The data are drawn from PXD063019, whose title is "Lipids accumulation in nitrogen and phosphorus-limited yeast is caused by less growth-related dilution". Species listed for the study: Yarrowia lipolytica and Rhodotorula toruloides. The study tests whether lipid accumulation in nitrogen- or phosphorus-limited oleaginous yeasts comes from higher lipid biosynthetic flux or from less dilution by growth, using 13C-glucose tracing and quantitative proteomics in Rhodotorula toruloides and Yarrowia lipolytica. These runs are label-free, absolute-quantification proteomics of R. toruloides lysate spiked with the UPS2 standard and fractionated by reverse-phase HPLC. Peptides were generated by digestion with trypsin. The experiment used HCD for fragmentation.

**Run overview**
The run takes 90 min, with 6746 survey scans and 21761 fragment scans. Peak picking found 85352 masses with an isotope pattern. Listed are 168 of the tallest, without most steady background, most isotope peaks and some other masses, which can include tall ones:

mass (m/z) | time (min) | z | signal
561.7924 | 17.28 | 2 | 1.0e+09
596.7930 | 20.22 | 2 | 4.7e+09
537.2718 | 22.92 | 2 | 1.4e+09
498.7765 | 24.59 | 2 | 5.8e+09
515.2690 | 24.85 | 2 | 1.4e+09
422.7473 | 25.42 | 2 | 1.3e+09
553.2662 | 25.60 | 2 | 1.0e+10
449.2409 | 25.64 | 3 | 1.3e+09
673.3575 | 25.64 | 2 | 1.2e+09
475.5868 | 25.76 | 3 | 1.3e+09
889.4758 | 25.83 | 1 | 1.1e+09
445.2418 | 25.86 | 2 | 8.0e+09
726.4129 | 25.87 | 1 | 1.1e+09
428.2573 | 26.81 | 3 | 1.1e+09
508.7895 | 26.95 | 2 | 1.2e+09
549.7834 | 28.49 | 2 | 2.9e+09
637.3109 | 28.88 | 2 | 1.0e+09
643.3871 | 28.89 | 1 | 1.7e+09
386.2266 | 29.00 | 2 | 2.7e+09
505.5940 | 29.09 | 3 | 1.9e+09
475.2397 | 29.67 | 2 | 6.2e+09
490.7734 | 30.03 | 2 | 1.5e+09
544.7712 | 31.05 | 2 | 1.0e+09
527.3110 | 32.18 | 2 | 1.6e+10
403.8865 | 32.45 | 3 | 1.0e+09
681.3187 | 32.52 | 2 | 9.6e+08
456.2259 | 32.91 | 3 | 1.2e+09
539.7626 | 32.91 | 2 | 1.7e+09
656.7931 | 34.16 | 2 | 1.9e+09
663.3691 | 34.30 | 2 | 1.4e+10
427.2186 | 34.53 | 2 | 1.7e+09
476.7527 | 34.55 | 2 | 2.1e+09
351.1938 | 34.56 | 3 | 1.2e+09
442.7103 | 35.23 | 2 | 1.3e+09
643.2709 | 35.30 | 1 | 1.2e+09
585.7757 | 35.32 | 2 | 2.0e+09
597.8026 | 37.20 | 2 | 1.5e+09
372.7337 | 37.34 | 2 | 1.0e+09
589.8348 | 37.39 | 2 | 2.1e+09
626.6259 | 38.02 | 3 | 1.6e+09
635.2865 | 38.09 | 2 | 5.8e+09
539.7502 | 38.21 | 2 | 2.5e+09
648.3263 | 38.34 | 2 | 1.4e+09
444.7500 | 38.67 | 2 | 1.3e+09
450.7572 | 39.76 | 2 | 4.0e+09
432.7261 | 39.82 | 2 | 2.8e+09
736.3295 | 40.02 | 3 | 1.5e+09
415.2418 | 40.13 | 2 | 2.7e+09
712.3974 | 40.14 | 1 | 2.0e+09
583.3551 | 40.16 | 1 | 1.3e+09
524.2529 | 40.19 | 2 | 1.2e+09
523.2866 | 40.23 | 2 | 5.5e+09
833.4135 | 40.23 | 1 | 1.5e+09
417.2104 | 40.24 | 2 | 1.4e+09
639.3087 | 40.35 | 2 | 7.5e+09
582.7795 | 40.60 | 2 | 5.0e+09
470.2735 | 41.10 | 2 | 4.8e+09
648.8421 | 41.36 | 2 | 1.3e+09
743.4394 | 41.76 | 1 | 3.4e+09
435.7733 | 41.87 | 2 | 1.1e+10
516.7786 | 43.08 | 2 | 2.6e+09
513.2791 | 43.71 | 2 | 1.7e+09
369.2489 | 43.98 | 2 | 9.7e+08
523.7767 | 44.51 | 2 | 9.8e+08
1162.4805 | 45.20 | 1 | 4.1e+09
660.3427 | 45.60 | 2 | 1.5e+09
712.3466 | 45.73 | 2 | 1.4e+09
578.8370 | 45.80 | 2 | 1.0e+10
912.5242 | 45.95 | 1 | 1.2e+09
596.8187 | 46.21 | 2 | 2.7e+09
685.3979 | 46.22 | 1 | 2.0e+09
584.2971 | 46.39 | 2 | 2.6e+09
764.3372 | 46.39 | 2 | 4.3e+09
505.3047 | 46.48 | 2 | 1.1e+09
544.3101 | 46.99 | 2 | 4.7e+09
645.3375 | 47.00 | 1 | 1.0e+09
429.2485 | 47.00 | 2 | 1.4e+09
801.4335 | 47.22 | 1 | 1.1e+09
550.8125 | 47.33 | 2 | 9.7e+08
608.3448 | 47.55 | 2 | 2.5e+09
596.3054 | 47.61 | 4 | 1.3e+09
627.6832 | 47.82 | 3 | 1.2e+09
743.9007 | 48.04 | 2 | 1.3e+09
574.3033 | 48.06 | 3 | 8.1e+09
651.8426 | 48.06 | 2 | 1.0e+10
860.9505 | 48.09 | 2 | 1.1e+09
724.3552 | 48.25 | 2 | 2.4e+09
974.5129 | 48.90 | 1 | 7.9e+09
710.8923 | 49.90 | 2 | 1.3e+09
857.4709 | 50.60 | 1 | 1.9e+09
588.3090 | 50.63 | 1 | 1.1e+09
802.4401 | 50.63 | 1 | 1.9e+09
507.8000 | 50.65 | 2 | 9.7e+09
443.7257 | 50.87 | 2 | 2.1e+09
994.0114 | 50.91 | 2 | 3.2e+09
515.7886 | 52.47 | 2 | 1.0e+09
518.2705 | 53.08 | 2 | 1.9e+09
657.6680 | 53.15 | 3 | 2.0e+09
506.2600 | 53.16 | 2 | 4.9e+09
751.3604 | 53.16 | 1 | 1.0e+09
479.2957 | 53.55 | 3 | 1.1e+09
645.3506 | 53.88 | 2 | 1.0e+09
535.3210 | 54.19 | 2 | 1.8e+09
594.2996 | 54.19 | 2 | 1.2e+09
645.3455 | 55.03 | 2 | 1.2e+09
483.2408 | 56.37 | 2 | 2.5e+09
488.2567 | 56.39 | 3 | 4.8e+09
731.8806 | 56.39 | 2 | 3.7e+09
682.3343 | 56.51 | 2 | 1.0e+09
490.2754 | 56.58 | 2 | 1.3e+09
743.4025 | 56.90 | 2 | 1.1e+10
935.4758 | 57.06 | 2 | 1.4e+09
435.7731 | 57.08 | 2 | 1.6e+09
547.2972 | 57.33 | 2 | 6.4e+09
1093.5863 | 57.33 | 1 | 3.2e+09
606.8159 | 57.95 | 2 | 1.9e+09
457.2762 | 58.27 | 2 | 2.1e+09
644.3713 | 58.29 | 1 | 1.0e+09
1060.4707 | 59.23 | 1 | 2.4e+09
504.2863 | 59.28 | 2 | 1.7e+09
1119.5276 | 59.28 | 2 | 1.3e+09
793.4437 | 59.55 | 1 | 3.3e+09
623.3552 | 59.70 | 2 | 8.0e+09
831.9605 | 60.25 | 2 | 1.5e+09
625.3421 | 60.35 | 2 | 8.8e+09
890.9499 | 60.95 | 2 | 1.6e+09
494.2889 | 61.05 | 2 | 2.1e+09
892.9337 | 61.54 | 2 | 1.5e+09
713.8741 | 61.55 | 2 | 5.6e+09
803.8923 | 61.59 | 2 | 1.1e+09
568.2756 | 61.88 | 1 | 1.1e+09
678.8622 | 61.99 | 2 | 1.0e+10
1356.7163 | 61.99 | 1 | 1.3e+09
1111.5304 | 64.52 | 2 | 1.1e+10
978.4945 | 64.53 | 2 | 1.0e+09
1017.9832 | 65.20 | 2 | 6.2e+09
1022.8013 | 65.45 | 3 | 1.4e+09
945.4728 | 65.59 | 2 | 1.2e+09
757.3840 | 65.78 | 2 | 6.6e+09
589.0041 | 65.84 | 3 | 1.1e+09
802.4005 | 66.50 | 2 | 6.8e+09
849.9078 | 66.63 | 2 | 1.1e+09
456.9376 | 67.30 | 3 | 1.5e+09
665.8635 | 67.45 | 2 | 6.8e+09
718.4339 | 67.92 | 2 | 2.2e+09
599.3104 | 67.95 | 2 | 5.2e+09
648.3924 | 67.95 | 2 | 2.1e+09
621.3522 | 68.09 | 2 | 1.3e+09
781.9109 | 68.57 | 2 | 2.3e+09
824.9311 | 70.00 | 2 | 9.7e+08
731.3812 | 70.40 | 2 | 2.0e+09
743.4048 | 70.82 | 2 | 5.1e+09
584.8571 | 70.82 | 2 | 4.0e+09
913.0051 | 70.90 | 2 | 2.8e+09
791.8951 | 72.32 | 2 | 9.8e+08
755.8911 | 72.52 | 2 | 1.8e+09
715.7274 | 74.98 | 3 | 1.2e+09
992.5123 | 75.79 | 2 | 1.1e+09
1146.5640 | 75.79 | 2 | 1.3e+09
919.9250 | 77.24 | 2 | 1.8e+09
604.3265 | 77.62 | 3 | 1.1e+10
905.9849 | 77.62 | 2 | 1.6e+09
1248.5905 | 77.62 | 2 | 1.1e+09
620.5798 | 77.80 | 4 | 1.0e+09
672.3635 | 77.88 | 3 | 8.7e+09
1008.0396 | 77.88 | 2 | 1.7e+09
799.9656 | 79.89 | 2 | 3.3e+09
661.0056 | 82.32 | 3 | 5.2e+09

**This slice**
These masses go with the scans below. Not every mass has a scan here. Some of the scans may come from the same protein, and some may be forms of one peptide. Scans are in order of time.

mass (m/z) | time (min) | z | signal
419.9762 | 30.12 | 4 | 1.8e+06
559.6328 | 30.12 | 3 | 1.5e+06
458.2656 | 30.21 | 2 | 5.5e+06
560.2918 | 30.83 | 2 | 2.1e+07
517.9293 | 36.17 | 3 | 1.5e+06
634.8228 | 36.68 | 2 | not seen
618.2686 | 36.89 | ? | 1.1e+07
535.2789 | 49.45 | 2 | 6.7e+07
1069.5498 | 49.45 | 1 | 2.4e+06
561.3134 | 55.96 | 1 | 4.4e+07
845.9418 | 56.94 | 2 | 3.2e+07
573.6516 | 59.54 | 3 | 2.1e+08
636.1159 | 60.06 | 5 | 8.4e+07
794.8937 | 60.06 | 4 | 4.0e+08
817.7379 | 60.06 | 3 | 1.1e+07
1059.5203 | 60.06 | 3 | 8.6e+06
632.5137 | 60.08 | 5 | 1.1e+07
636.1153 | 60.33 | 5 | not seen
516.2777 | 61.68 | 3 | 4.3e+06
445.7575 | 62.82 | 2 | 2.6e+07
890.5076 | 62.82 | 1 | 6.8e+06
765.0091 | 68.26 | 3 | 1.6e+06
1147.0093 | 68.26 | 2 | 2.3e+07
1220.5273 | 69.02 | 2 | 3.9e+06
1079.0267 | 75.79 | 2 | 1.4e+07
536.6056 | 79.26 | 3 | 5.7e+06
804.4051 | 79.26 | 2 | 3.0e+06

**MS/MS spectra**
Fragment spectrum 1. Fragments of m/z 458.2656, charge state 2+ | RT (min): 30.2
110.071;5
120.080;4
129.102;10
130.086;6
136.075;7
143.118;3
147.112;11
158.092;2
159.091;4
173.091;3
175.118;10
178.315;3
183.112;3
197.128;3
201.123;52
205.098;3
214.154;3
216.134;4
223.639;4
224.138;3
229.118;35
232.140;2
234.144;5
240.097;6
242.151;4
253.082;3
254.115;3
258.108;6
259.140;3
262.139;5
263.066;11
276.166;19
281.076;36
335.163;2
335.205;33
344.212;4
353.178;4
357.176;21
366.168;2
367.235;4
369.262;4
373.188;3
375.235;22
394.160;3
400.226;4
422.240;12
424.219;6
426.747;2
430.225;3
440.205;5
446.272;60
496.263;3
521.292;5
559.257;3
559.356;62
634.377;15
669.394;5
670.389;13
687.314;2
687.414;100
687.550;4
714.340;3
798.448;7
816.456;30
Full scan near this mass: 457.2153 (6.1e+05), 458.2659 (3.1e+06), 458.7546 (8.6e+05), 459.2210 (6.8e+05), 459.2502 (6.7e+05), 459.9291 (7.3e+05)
Proposed peptide: VEQLAVTR, probability 99%
Peak identities: 158.09 y1-NH3, 175.12 y1, 201.12 a2, 214.15 internal QL-CO, 223.64 y4++, 229.12 b2, 240.10 internal EQ-H2O, 242.15 internal QL, 258.11 internal EQ, 259.14 y2-NH3, 276.17 y2, 335.21 y6-H2O++, 344.21 y6++, 357.18 b3, 375.24 y3, 446.27 y4, 559.36 y5, 670.39 y6-NH3, 687.41 y6, 798.45 y7-H2O, 816.46 y7

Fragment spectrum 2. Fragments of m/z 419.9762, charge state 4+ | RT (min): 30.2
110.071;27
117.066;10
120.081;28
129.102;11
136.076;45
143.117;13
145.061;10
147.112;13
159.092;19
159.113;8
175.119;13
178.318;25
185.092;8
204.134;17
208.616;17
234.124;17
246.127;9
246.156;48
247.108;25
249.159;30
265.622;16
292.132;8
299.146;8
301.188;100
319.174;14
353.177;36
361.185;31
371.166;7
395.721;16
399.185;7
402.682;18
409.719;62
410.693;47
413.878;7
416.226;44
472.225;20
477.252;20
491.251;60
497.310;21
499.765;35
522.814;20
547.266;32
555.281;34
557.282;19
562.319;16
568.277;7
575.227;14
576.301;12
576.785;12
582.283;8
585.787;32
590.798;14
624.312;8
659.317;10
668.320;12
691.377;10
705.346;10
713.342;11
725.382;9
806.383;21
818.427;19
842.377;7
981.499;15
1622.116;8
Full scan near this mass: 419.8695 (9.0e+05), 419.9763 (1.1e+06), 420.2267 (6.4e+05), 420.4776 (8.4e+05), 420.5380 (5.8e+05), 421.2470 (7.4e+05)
Proposed peptide: PNRHEALYQAPVPGK, probability 99%
Peak identities: 110.07 H immonium, 129.10 y1-H2O, 136.08 Y immonium, 147.11 y1, 204.13 y2, 249.16 y5++, 301.19 y3, 353.18 b6++, 409.72 b7++, 491.25 b8++, 497.31 y5, 555.28 b9++, 582.28 b10-NH3++, 590.80 b10++, 705.35 b6, 818.43 b7, 981.50 b8

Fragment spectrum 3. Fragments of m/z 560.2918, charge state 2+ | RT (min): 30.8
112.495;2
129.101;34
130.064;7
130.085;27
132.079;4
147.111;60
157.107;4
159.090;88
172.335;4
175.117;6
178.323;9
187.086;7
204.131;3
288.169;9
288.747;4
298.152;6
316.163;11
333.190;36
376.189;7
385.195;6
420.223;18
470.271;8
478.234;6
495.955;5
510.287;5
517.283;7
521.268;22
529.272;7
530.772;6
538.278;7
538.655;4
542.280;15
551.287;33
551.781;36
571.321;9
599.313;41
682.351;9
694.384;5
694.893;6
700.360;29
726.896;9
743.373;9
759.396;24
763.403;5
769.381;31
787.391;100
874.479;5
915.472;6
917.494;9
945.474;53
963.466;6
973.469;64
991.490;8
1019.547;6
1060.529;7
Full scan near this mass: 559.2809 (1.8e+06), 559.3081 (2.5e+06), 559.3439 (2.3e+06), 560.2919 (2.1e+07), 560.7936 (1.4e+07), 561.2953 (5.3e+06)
Proposed peptide: REALETSWK, probability 99%
Peak identities: 129.10 y1-H2O, 130.09 y1-NH3, 147.11 y1, 159.09 W immonium, 316.16 y2-NH3, 333.19 y2, 385.20 b7-H2O++, 420.22 y3, 470.27 b4, 478.23 b8-H2O++, 521.27 y4, 551.29 parent-H2O++, 551.78 parent-NH3++, 571.32 a5, 599.31 b5, 682.35 b6-H2O, 700.36 b6, 759.40 a7, 769.38 b7-H2O, 787.39 b7, 945.47 a8, 963.47 y8, 973.47 b8

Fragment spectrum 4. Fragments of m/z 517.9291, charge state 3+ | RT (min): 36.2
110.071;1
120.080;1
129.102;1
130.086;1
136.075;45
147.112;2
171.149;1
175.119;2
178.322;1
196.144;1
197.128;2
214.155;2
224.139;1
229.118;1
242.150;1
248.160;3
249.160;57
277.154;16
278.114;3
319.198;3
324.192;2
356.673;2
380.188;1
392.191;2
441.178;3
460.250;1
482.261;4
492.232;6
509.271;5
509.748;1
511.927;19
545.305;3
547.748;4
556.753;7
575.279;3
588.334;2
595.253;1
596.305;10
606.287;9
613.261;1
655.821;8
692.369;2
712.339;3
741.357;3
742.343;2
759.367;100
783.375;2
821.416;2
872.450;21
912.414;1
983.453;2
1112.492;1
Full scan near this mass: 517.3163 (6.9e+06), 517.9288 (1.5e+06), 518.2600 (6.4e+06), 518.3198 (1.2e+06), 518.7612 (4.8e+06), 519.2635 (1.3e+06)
Proposed peptide: QLVVEAEAHDEGVR, probability 99%
Peak identities: 110.07 H immonium, 175.12 y1, 214.16 a2, 224.14 b2-H2O, 242.15 b2, 324.19 b3-NH3, 356.67 y6++, 392.19 y7++, 460.25 y4, 492.23 y9++, 511.93 parent-H2O+++, 547.75 y10-H2O++, 556.75 y10++, 575.28 y5, 606.29 y11++, 655.82 y12++, 712.34 y6, 783.38 y7, 912.41 y8, 983.45 y9, 1112.49 y10

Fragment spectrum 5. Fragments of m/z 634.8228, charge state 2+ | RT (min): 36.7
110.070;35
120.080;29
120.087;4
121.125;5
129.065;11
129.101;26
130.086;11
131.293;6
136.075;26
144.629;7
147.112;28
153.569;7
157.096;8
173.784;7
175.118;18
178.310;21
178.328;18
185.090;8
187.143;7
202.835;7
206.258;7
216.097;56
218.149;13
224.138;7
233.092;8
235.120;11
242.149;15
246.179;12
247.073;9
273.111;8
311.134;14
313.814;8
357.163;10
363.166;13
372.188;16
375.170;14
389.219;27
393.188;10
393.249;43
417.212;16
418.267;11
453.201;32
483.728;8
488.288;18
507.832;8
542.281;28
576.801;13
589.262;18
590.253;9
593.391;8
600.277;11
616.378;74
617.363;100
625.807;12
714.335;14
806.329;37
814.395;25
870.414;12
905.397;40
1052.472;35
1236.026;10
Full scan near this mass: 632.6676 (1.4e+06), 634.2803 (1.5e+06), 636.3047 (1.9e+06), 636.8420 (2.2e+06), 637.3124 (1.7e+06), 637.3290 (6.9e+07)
Proposed peptide: no confident match

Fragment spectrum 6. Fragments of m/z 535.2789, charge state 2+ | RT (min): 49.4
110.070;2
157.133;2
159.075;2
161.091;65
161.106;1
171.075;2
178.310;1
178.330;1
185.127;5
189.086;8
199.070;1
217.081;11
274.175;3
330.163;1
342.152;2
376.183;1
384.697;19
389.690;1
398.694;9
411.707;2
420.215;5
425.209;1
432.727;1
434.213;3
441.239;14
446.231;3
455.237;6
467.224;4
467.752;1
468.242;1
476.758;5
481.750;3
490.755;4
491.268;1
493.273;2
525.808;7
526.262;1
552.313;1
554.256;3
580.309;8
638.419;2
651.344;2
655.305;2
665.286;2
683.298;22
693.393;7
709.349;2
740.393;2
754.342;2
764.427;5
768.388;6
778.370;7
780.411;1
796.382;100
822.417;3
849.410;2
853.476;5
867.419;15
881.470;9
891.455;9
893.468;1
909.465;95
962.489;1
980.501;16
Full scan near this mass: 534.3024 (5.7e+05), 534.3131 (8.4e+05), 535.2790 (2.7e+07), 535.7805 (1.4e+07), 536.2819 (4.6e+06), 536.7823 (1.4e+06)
Proposed peptide: SELSHELIAA, probability 98%
Peak identities: 110.07 H immonium, 157.13 internal IA-CO, 161.09 y2, 185.13 internal IA, 189.09 a2, 199.07 b2-H2O, 217.08 b2, 274.18 y3, 330.16 b3, 342.15 b6++, 389.69 b7-H2O++, 398.69 b7++, 446.23 b8-H2O++, 455.24 b8++, 467.22 internal ELSH, 481.75 b9-H2O++, 490.76 b9++, 493.27 internal HELI, 526.26 a5, 554.26 b5, 655.31 a6, 665.29 b6-H2O, 683.30 b6, 740.39 y7, 768.39 a7, 778.37 b7-H2O, 796.38 b7, 853.48 y8, 881.47 a8, 891.46 b8-H2O, 909.47 b8, 962.49 b9-H2O, 980.50 b9

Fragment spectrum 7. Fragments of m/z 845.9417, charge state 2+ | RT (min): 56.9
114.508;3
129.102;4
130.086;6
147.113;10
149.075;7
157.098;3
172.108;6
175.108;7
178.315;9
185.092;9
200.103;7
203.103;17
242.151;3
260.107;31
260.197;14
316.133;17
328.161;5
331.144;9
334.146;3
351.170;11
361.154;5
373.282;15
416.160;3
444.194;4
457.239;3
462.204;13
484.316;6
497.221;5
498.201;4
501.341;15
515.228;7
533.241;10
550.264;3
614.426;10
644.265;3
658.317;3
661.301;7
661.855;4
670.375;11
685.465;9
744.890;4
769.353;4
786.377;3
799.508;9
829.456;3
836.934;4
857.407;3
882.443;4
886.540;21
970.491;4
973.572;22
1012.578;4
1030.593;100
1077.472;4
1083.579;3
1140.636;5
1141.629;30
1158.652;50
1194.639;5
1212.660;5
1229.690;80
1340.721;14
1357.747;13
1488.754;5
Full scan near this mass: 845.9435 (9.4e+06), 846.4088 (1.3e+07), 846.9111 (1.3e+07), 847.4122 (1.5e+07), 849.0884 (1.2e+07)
Proposed peptide: TTMQAQGSSNALQILK, probability 99%
Peak identities: 129.10 y1-H2O, 130.09 y1-NH3, 147.11 y1, 172.11 internal QA-CO, 175.11 a2, 185.09 b2-H2O, 200.10 internal QA, 203.10 b2, 242.15 internal LQ, 260.11 internal MQ, 260.20 y2, 316.13 b3-H2O, 328.16 internal QAQ, 331.14 internal MQA, 334.15 b3, 361.15 internal TMQ, 373.28 y3, 444.19 b4-H2O, 462.20 b4, 484.32 y4-NH3, 501.34 y4, 515.23 b5-H2O, 533.24 b5, 614.43 y5, 661.30 b6, 670.38 y13-H2O++, 685.47 y6, 799.51 y7, 836.93 parent-H2O++, 886.54 y8, 973.57 y9, 1012.58 y10-H2O, 1030.59 y10, 1077.47 b11, 1140.64 y11-H2O, 1141.63 y11-NH3, 1158.65 y11, 1212.66 y12-NH3, 1229.69 y12, 1340.72 y13-NH3, 1357.75 y13

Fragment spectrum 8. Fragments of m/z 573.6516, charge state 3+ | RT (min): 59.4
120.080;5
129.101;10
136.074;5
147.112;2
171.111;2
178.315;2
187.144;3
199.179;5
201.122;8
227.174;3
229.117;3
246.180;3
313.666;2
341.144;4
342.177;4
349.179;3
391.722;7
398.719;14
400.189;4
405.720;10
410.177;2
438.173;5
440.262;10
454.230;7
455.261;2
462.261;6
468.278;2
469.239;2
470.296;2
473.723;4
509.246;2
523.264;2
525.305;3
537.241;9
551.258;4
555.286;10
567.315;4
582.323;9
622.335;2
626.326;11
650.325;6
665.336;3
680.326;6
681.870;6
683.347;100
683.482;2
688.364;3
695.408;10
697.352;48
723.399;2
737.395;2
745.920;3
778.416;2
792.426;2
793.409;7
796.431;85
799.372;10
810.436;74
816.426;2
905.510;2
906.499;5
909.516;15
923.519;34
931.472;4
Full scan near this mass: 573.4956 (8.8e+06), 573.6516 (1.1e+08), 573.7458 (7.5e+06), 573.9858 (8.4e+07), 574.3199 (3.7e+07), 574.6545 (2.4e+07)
Proposed peptide: DLKPENILLGADGHVK, probability 99%
Peak identities: 129.10 y1-H2O, 147.11 y1, 171.11 internal LG, 199.18 internal IL-CO, 201.12 a2, 227.17 internal IL, 229.12 b2, 246.18 y2, 313.67 y6++, 341.14 internal PEN, 342.18 y7++, 349.18 b6++, 398.72 y8++, 405.72 b7++, 440.26 y4, 454.23 internal PENI, 455.26 y9++, 462.26 b8++, 468.28 internal LKPE, 469.24 internal KPEN, 555.29 y5, 567.32 internal PENIL, 626.33 y6, 665.34 y7-H2O, 680.33 b6-NH3, 681.87 y13++, 683.35 y7, 697.35 b6, 737.40 b14++, 745.92 y14++, 778.42 y8-H2O, 792.43 b7-H2O, 793.41 b7-NH3, 796.43 y8, 810.44 b7, 905.51 b8-H2O, 906.50 b8-NH3, 909.52 y9, 923.52 b8

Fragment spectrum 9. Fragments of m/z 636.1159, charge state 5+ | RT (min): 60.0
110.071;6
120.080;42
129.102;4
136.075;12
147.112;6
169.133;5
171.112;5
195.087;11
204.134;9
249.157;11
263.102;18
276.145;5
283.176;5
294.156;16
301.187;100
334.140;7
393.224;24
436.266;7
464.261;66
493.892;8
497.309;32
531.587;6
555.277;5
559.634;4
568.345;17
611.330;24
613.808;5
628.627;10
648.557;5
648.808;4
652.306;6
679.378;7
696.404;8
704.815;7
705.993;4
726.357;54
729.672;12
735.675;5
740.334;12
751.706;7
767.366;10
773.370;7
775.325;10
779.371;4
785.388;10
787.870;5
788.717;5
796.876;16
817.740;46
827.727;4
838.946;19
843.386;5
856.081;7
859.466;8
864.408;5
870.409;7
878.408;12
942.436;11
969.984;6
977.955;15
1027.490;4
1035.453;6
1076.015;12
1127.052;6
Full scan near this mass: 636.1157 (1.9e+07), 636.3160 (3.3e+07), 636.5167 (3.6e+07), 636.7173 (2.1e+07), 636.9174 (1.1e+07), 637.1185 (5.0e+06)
Relative to scan 2, the neutral mass is about 1499.67 Da heavier. Shared peaks include that scan's y1, y2, y3, y5 and y5++.
Proposed peptide: HGVVAFDPTGEQFDPNRHEALYQAPVPGK, probability 99%
Peak identities: 110.07 H immonium, 120.08 F immonium, 129.10 y1-H2O, 136.08 Y immonium, 147.11 y1, 171.11 internal VA, 195.09 b2, 204.13 y2, 249.16 y5++, 263.10 internal FD, 276.15 b3-H2O, 283.18 y3-H2O, 294.16 b3, 301.19 y3, 334.14 internal AFD, 393.22 b4, 436.27 a5, 464.26 b5, 497.31 y5, 559.63 y15+++, 568.35 y6, 611.33 b6, 679.38 y7-NH3, 696.40 y7, 726.36 b7, 735.68 b20+++, 751.71 y20+++, 773.37 b21+++, 785.39 y21+++, 817.74 y22+++, 827.73 b22+++, 838.95 y15++, 856.08 y23+++, 859.47 y8, 870.41 b23+++, 1127.05 y20++

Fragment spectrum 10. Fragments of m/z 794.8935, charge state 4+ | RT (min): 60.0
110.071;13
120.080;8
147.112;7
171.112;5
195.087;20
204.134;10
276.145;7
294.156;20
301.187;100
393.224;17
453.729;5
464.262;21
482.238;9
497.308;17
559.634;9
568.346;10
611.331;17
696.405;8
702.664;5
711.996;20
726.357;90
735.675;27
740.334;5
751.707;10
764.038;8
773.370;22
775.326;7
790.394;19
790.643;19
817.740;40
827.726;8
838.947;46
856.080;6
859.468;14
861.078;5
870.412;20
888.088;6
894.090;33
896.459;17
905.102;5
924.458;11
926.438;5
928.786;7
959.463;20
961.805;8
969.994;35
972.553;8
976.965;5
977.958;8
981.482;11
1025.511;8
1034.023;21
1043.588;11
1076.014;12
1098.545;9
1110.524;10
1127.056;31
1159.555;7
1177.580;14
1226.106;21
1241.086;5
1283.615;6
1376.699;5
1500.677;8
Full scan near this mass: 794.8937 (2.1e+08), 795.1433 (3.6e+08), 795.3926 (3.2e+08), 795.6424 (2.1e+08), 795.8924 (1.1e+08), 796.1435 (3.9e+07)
Same neutral mass as scan 9, at another charge and at about the same time. Recurring here: that scan's y7, y8, y15++, y15+++, y20++, y20+++, y22+++ and y23+++.
Proposed peptide: HGVVAFDPTGEQFDPNRHEALYQAPVPGK, probability 99%
Peak identities: 110.07 H immonium, 120.08 F immonium, 147.11 y1, 171.11 internal VA, 195.09 b2, 204.13 y2, 276.15 b3-H2O, 294.16 b3, 301.19 y3, 393.22 b4, 453.73 b9-H2O++, 464.26 b5, 482.24 b10-H2O++, 497.31 y5, 559.63 y15+++, 568.35 y6, 611.33 b6, 696.41 y7, 712.00 b19+++, 726.36 b7, 735.68 b20+++, 751.71 y20+++, 773.37 b21+++, 790.39 parent-H2O++++, 790.64 parent-NH3++++, 817.74 y22+++, 827.73 b22+++, 838.95 y15++, 856.08 y23+++, 859.47 y8, 870.41 b23+++, 894.09 b24+++, 896.46 y16++, 905.10 y24+++, 924.46 b9, 926.44 b25+++, 928.79 y25+++, 959.46 b26+++, 961.81 y26+++, 969.99 y17++, 972.55 y9, 981.48 b10, 1025.51 y18-NH3++, 1034.02 y18++, 1043.59 y10, 1098.55 y19++, 1110.52 b11, 1127.06 y20++, 1159.56 b21++, 1177.58 y21++, 1226.11 y22++, 1241.09 b22++, 1283.62 y23++, 1500.68 b14

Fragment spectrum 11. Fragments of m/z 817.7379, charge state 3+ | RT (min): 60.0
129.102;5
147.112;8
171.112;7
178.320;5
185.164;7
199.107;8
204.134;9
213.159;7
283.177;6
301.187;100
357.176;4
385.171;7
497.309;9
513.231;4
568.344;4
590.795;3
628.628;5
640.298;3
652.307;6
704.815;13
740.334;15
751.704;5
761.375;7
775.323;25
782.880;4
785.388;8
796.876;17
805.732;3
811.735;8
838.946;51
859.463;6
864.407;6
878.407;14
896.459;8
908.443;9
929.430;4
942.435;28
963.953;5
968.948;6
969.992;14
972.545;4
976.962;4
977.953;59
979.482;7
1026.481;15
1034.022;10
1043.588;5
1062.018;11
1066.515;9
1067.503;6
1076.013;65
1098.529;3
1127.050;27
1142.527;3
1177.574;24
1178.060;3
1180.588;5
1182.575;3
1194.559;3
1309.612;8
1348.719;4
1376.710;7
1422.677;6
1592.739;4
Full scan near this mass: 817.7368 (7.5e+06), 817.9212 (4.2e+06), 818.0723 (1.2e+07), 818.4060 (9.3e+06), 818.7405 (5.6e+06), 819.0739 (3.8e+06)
Relative to scan 9, this peptide measures about 725.35 Da lighter. The two peak together, so the shorter may have broken off the longer in the ion source. Shared peaks include that scan's y3, y5, y6, y8, y15++, y20++, y20+++ and y21+++.
Proposed peptide: PTGEQFDPNRHEALYQAPVPGK, probability 99%
Peak identities: 129.10 y1-H2O, 147.11 y1, 171.11 a2, 199.11 b2, 204.13 y2, 283.18 y3-H2O, 301.19 y3, 357.18 a4, 385.17 b4, 497.31 y5, 513.23 b5, 568.34 y6, 640.30 b11++, 704.82 b12++, 740.33 b13++, 751.70 y20+++, 775.32 b7, 785.39 y21+++, 796.88 b14++, 811.74 parent-H2O+++, 838.95 y15++, 859.46 y8, 878.41 b15++, 896.46 y16++, 942.44 b16++, 968.95 b17-H2O++, 969.99 y17++, 972.55 y9, 977.95 b17++, 1026.48 b18++, 1034.02 y18++, 1043.59 y10, 1067.50 b19-NH3++, 1076.01 b19++, 1127.05 y20++, 1142.53 b10, 1177.57 y21++, 1592.74 b14

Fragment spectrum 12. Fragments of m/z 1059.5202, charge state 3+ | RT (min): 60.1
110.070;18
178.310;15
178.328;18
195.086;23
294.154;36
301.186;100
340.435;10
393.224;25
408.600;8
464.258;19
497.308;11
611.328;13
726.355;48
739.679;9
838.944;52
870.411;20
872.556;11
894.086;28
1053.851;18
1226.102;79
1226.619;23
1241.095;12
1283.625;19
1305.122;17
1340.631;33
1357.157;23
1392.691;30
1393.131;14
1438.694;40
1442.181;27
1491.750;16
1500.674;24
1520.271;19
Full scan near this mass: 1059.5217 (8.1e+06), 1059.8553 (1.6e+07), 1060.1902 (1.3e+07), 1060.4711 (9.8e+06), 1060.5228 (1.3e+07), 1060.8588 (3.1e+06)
Same neutral mass as scan 9, at another charge and at about the same time. Recurring here: that scan's b3, b4, b5, b6, b7, y3, y5 and y15++.
Proposed peptide: HGVVAFDPTGEQFDPNRHEALYQAPVPGK, probability 90%
Peak identities: 110.07 H immonium, 195.09 b2, 294.15 b3, 301.19 y3, 393.22 b4, 464.26 b5, 497.31 y5, 611.33 b6, 726.36 b7, 838.94 y15++, 1053.85 parent-NH3+++, 1226.10 y22++, 1241.10 b22++, 1283.63 y23++, 1305.12 b23++, 1340.63 b24++, 1357.16 y24++, 1392.69 y25++, 1438.69 b26++, 1442.18 y26++, 1491.75 y27++, 1500.67 b14, 1520.27 y28++

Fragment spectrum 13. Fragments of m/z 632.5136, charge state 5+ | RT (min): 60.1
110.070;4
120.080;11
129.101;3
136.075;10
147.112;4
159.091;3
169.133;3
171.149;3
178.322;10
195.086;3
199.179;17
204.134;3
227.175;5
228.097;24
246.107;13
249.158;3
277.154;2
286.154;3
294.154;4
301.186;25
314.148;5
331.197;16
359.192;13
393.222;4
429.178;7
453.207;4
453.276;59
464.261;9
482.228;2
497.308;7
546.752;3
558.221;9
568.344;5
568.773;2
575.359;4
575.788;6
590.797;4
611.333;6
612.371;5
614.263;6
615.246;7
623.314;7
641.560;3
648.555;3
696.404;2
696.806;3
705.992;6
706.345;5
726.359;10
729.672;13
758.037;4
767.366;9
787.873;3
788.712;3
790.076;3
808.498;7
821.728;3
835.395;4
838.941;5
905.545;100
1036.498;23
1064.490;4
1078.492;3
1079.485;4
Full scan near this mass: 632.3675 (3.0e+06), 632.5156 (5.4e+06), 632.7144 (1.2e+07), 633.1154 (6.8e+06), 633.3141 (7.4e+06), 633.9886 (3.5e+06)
Proposed peptide: HGVVAFDPT(-h2o)GEQFDPNRHEALYQAPVPGK, probability 45%; or HGVVAFDPTGE(-h2o)QFDPNRHEALYQAPVPGK, probability 20%; or HGVVAFDPTGEQFD(-h2o)PNRHEALYQAPVPGK, probability 15%
Peak identities, taking the likeliest candidate: 110.07 H immonium, 120.08 F immonium, 129.10 y1-H2O, 136.08 Y immonium, 147.11 y1, 195.09 b2, 204.13 y2, 249.16 y5++, 294.15 b3, 301.19 y3, 393.22 b4, 464.26 b5, 497.31 y5, 546.75 b11++, 568.34 y6, 611.33 b6, 696.40 y7, 705.99 b19+++, 726.36 b7, 729.67 b20+++, 767.37 b21+++, 821.73 b22+++, 838.94 y15++

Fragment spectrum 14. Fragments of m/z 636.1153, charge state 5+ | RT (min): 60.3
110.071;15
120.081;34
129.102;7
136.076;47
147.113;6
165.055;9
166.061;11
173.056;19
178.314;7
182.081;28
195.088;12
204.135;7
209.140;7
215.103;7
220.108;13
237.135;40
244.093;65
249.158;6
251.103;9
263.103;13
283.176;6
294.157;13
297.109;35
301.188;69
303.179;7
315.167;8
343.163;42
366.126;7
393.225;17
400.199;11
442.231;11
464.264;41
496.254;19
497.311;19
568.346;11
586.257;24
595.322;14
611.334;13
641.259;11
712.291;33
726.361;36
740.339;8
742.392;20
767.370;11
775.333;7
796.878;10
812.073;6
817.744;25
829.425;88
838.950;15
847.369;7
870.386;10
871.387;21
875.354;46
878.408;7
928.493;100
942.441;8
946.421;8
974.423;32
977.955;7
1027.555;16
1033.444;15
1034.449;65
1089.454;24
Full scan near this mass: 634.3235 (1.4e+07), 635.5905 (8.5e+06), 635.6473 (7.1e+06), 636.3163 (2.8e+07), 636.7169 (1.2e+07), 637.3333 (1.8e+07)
Same neutral mass as scan 12, in a different charge state and at about the same time. Recurring here: scan 12's b3, b4, b5, b6, b7, y3, y5 and y15++.
Proposed peptide: HGVVAFDPTGEQFDPNRHEALYQAPVPGK, probability 90%
Peak identities: 110.07 H immonium, 120.08 F immonium, 129.10 y1-H2O, 136.08 Y immonium, 147.11 y1, 195.09 b2, 204.14 y2, 249.16 y5++, 283.18 y3-H2O, 294.16 b3, 301.19 y3, 393.23 b4, 464.26 b5, 497.31 y5, 568.35 y6, 611.33 b6, 726.36 b7, 817.74 y22+++, 838.95 y15++

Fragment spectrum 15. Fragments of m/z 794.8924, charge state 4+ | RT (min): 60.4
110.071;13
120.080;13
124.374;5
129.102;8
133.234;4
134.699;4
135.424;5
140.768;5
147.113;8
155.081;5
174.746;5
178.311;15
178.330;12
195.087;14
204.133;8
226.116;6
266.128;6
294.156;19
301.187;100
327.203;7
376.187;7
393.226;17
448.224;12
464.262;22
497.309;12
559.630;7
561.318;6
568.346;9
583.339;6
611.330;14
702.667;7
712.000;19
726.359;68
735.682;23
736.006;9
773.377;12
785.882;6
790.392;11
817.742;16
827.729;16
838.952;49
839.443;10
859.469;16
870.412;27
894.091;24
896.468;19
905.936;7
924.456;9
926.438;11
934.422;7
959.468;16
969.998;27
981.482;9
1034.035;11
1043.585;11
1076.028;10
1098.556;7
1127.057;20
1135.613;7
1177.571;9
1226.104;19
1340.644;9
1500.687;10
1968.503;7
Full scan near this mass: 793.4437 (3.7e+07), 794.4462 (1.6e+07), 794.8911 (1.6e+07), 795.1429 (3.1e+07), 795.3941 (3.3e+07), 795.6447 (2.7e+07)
The same neutral mass as scan 14, in a different charge state and at about the same time. Shared peaks include that scan's b7, y1, y2, y3, y5, y6, y15++ and y22+++.
Proposed peptide: HGVVAFDPTGEQFDPNRHEALYQAPVPGK, probability 99%
Peak identities: 110.07 H immonium, 120.08 F immonium, 129.10 y1-H2O, 147.11 y1, 155.08 internal PG, 195.09 b2, 204.13 y2, 294.16 b3, 301.19 y3, 327.20 internal GVVA, 393.23 b4, 464.26 b5, 497.31 y5, 559.63 y15+++, 568.35 y6, 583.34 a6, 611.33 b6, 712.00 b19+++, 726.36 b7, 735.68 b20+++, 773.38 b21+++, 790.39 parent-H2O++++, 817.74 y22+++, 827.73 b22+++, 838.95 y15++, 859.47 y8, 870.41 b23+++, 894.09 b24+++, 896.47 y16++, 924.46 b9, 926.44 b25+++, 934.42 b17++, 959.47 b26+++, 970.00 y17++, 981.48 b10, 1034.04 y18++, 1043.59 y10, 1098.56 y19++, 1127.06 y20++, 1177.57 y21++, 1226.10 y22++, 1340.64 b24++, 1500.69 b14

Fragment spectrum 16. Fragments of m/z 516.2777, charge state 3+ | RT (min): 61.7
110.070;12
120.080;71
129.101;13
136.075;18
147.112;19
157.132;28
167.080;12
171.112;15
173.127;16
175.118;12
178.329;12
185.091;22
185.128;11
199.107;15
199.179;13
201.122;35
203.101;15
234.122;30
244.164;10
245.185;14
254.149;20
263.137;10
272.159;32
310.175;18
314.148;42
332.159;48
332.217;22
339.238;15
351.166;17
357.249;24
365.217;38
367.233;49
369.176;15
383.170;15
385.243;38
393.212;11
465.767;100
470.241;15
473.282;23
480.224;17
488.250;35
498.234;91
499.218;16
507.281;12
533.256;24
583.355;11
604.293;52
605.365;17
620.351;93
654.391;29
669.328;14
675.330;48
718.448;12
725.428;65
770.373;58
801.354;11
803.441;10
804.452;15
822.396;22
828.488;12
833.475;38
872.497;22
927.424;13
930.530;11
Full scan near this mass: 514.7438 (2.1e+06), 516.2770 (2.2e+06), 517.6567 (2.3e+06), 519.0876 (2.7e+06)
Proposed peptide: ARELLAAFAAAEADK, probability 99%
Peak identities: 120.08 F immonium, 129.10 y1-H2O, 147.11 y1, 533.26 y5, 583.36 b5, 604.29 y6, 654.39 b6, 675.33 y7, 725.43 b7, 822.40 y8, 872.50 b8
Likely also present: TPDITPIFK, charge 2, m/z 516.29; its peaks: 199.11 b2, 605.37 y5, 718.45 y6, 833.48 y7, 930.53 y8

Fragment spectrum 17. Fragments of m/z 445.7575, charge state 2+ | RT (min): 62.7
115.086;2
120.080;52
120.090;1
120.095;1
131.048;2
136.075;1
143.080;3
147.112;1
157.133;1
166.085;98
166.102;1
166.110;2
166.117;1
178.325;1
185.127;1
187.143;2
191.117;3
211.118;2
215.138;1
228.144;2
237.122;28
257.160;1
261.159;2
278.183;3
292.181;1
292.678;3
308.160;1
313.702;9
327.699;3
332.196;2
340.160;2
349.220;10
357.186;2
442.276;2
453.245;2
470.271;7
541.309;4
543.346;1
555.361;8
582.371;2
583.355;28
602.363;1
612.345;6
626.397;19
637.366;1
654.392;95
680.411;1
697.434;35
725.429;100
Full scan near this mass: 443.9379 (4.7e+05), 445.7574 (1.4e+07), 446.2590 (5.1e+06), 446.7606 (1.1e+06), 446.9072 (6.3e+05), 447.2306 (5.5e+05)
Compared with scan 16, the neutral mass is about 656.31 Da lighter. The peaks in common include scan 16's b5, b6 and b7. Moved by the same mass: that scan's y8 to 166.09 (y1 here).
Proposed peptide: ARELLAAF, probability 99%
Peak identities: 115.09 internal AA-CO, 120.08 F immonium, 143.08 internal AA, 157.13 internal LA-CO, 166.09 y1, 185.13 internal LA, 211.12 b2-NH3, 228.14 b2, 237.12 y2, 292.18 b5++, 308.16 y3, 327.70 b6++, 340.16 b3-NH3, 357.19 b3, 442.28 a4, 453.25 b4-NH3, 470.27 b4, 555.36 a5, 583.36 b5, 626.40 a6, 637.37 b6-NH3, 654.39 b6, 697.43 a7, 725.43 b7

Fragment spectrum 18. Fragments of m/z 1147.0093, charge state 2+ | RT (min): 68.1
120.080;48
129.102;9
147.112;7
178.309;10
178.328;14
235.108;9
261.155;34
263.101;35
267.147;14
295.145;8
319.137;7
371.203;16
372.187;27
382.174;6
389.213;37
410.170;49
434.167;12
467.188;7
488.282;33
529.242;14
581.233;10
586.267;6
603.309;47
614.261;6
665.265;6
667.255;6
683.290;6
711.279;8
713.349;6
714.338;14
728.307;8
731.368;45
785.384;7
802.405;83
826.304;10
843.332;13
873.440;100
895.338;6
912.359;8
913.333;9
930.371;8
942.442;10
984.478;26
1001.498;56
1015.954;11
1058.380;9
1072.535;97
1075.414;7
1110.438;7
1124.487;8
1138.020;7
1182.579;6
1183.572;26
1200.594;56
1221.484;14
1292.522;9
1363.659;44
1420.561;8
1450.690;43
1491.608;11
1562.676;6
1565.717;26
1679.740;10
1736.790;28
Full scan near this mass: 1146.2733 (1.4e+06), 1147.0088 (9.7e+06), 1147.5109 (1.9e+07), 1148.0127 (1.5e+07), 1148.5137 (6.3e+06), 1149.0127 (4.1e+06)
Proposed peptide: FDFFGNDSYQAQAAQDVQNK, probability 99%
Peak identities: 120.08 F immonium, 129.10 y1-H2O, 147.11 y1, 235.11 a2, 261.16 y2, 263.10 b2, 267.15 internal FF-CO, 295.15 internal FF, 319.14 internal FGN, 371.20 y3-H2O, 372.19 y3-NH3, 382.17 a3, 389.21 y3, 410.17 b3, 434.17 internal FGND, 467.19 internal DFFG, 488.28 y4, 586.27 a5, 603.31 y5, 614.26 b5, 711.28 b6-NH3, 713.35 y6-H2O, 714.34 y6-NH3, 728.31 b6, 731.37 y6, 785.38 y7-NH3, 802.41 y7, 826.30 b7-NH3, 843.33 b7, 873.44 y8, 912.36 b8-H2O, 913.33 b8-NH3, 930.37 b8, 984.48 y9-NH3, 1001.50 y9, 1015.95 y18++, 1072.54 y10, 1075.41 b9-H2O, 1182.58 y11-H2O, 1183.57 y11-NH3, 1200.59 y11, 1221.48 b10, 1292.52 b11, 1363.66 y12, 1450.69 y13, 1491.61 b13, 1565.72 y14, 1679.74 y15, 1736.79 y16

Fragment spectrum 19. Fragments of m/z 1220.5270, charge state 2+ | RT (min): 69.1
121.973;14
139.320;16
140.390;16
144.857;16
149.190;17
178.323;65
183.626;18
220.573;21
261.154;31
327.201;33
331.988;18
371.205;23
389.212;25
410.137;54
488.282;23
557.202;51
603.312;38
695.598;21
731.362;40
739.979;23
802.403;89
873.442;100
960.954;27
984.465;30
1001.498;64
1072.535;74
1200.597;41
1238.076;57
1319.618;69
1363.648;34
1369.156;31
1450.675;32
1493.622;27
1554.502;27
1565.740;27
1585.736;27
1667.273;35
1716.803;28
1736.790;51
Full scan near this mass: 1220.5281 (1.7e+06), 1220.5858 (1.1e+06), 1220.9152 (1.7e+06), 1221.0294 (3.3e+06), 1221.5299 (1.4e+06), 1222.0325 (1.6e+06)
Against scan 18, this peptide measures about 147.04 Da heavier. The peaks in common include that scan's y8, y9, y10, y11, y12, y13, y14 and y16. Moved by the same mass: scan 18's b2 to 410.14 (b3 here), b3 to 557.20 (b4 here).
Proposed peptide: M(ox)FDFFGNDSYQAQAAQDVQNK, probability 99%
Peak identities: 261.15 y2, 371.21 y3-H2O, 389.21 y3, 410.14 b3, 488.28 y4, 557.20 b4, 603.31 y5, 731.36 y6, 802.40 y7, 873.44 y8, 984.47 y9-NH3, 1001.50 y9, 1072.54 y10, 1200.60 y11, 1363.65 y12, 1450.68 y13, 1565.74 y14, 1736.79 y16

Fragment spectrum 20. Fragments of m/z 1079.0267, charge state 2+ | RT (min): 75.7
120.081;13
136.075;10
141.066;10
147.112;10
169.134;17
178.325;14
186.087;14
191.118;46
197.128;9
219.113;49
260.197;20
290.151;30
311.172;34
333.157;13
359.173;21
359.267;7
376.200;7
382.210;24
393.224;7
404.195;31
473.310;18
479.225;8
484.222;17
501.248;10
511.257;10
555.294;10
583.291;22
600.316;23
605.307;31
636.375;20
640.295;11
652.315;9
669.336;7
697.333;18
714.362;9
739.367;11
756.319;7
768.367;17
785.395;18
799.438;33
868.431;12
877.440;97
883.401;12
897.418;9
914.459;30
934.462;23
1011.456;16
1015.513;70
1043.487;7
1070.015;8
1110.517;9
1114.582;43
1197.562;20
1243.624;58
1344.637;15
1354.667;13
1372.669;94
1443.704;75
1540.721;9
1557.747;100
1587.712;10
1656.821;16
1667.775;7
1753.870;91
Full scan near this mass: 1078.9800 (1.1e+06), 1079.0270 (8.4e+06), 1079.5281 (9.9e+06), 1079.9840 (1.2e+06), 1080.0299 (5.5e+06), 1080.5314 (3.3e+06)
Proposed peptide: AFANPVNAEEVTDYYNVIK, probability 99%
Peak identities: 120.08 F immonium, 136.08 Y immonium, 147.11 y1, 169.13 internal PV-CO, 186.09 internal AN, 191.12 a2, 197.13 internal PV, 219.11 b2, 260.20 y2, 290.15 b3, 311.17 internal NPV, 333.16 internal FAN, 359.27 y3, 376.20 a4, 382.21 internal ANPV, 404.20 b4, 473.31 y4, 484.22 b5-NH3, 501.25 b5, 511.26 internal PVNAE, 583.29 b6-NH3, 600.32 b6, 636.38 y5, 640.30 internal PVNAEE, 697.33 b7-NH3, 714.36 b7, 768.37 b8-NH3, 785.40 b8, 799.44 y6, 868.43 y15-H2O++, 877.44 y15++, 897.42 b9-NH3, 914.46 y7, 934.46 y16++, 1015.51 y8, 1043.49 b10, 1114.58 y9, 1243.62 y10, 1354.67 y11-H2O, 1372.67 y11, 1443.70 y12, 1540.72 y13-NH3, 1557.75 y13, 1656.82 y14, 1753.87 y15

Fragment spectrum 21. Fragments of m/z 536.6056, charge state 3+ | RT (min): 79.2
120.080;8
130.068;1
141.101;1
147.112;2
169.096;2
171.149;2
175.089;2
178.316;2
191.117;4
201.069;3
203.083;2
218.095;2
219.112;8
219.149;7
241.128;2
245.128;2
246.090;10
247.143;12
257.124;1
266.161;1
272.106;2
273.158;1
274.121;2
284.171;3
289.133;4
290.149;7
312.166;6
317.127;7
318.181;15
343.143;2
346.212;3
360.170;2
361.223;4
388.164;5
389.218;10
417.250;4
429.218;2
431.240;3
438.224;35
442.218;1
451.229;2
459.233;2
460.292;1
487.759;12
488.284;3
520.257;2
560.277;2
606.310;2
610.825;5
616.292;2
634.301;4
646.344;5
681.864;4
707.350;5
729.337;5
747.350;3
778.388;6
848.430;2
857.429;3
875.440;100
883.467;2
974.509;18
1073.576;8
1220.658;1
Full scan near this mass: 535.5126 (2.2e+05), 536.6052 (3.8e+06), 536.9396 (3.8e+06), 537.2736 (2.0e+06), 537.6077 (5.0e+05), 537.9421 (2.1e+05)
Proposed peptide: GGMAAFVVPAFEFHK, probability 99%
Peak identities: 120.08 F immonium, 141.10 internal PA-CO, 147.11 y1, 169.10 internal PA, 175.09 internal MA-CO, 191.12 internal AF-CO, 203.08 internal MA, 218.10 a3, 219.11 internal AF, 219.15 internal FV-CO, 246.09 b3, 247.14 internal FV, 266.16 y2-H2O, 274.12 internal MAA, 284.17 y2, 289.13 a4, 290.15 internal AAF, 317.13 b4, 318.18 internal AFV, 346.21 internal FVV, 360.17 a5, 388.16 b5, 389.22 internal AAFV, 417.25 internal AFVV, 429.22 y7-H2O++, 431.24 y3, 438.22 y7++, 487.76 y8++, 560.28 y4, 606.31 a7, 610.83 y10++, 616.29 b7-H2O, 634.30 b7, 646.34 y11++, 681.86 y12++, 707.35 y5, 729.34 internal PAFEFH, 778.39 y6, 857.43 y7-H2O, 875.44 y7, 974.51 y8, 1073.58 y9

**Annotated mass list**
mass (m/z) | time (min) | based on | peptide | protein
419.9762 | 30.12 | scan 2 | PNRHEALYQAPVPGK | GrpE protein homolog (A0A0K3CEG9)
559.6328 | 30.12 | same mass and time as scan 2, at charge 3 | PNRHEALYQAPVPGK | GrpE protein homolog (A0A0K3CEG9)
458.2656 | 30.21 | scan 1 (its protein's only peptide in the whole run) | VEQLAVTR | a variant or close relative of RHTO0S20e01552g1_1 (A0A061BHF0) (rests on one peptide)
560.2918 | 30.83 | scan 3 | REALETSWK | Uncharacterized protein (A0A0K3CLZ6)
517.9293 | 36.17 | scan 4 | QLVVEAEAHDEGVR | Uncharacterized protein (A0A0K3CLZ6)
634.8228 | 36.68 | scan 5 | not assigned | -
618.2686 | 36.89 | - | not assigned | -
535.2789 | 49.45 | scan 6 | SELSHELIAA | Phosphoglycerate mutase family protein (A0A2T0A1F5)
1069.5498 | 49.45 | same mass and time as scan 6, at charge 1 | SELSHELIAA | Phosphoglycerate mutase family protein (A0A2T0A1F5)
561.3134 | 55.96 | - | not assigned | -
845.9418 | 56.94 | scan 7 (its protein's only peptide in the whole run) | TTMQAQGSSNALQILK | Mitochondrial carrier protein (A0A511KJ96) (rests on one peptide)
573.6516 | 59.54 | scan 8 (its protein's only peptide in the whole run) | DLKPENILLGADGHVK | cAMP-dependent protein kinase (A0A2T0A3U3) (rests on one peptide)
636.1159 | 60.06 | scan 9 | HGVVAFDPTGEQFDPNRHEALYQAPVPGK | GrpE protein homolog (A0A0K3CEG9)
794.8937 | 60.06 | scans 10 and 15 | HGVVAFDPTGEQFDPNRHEALYQAPVPGK | GrpE protein homolog (A0A0K3CEG9)
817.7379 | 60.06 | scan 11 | PTGEQFDPNRHEALYQAPVPGK | GrpE protein homolog (A0A0K3CEG9)
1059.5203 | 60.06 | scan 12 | HGVVAFDPTGEQFDPNRHEALYQAPVPGK | GrpE protein homolog (A0A0K3CEG9)
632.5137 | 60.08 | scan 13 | HGVVAFDPT(-h2o)GEQFDPNRHEALYQAPVPGK (site uncertain) | GrpE protein homolog (A0A0K3CEG9)
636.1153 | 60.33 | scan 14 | HGVVAFDPTGEQFDPNRHEALYQAPVPGK | GrpE protein homolog (A0A0K3CEG9)
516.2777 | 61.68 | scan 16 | ARELLAAFAAAEADK | Phosphoglycerate mutase family protein (A0A2T0A1F5)
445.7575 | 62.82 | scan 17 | ARELLAAF | Phosphoglycerate mutase family protein (A0A2T0A1F5)
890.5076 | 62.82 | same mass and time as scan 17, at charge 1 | ARELLAAF | Phosphoglycerate mutase family protein (A0A2T0A1F5)
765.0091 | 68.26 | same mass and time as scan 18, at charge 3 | FDFFGNDSYQAQAAQDVQNK | Phosphoglycerate mutase family protein (A0A2T0A1F5)
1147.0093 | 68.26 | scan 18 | FDFFGNDSYQAQAAQDVQNK | Phosphoglycerate mutase family protein (A0A2T0A1F5)
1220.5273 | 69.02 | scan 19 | M(ox)FDFFGNDSYQAQAAQDVQNK | Phosphoglycerate mutase family protein (A0A2T0A1F5)
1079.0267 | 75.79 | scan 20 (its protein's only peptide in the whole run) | AFANPVNAEEVTDYYNVIK | histone acetyltransferase (A0A511KCD1) (rests on one peptide)
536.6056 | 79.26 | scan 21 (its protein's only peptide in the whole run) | GGMAAFVVPAFEFHK | Glycosyltransferase family 49 protein (A0A0K3CH86) (rests on one peptide)
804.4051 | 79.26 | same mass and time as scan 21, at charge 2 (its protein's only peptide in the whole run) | GGMAAFVVPAFEFHK | Glycosyltransferase family 49 protein (A0A0K3CH86) (rests on one peptide)

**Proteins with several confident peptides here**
- Scans 2, 9, 10, 11, 12, 13, 14 and 15: 3 peptides of GrpE protein homolog (FGENESH: predicted gene_6.96, A0A0K3CEG9). These scans cover residues 186-214 of its 246 residues.
- Scans 3 and 4: 2 peptides of Uncharacterized protein (FGENESH: predicted gene_7.472, A0A0K3CLZ6). These scans cover residues 31-44 and 307-315 of its 1123 residues.
- Scans 6, 16, 17, 18 and 19: 5 peptides of Phosphoglycerate mutase family protein (AAT19DRAFT_9949, A0A2T0A1F5). These scans cover residues 1-21, 24-33 and 59-73 of its 105 residues.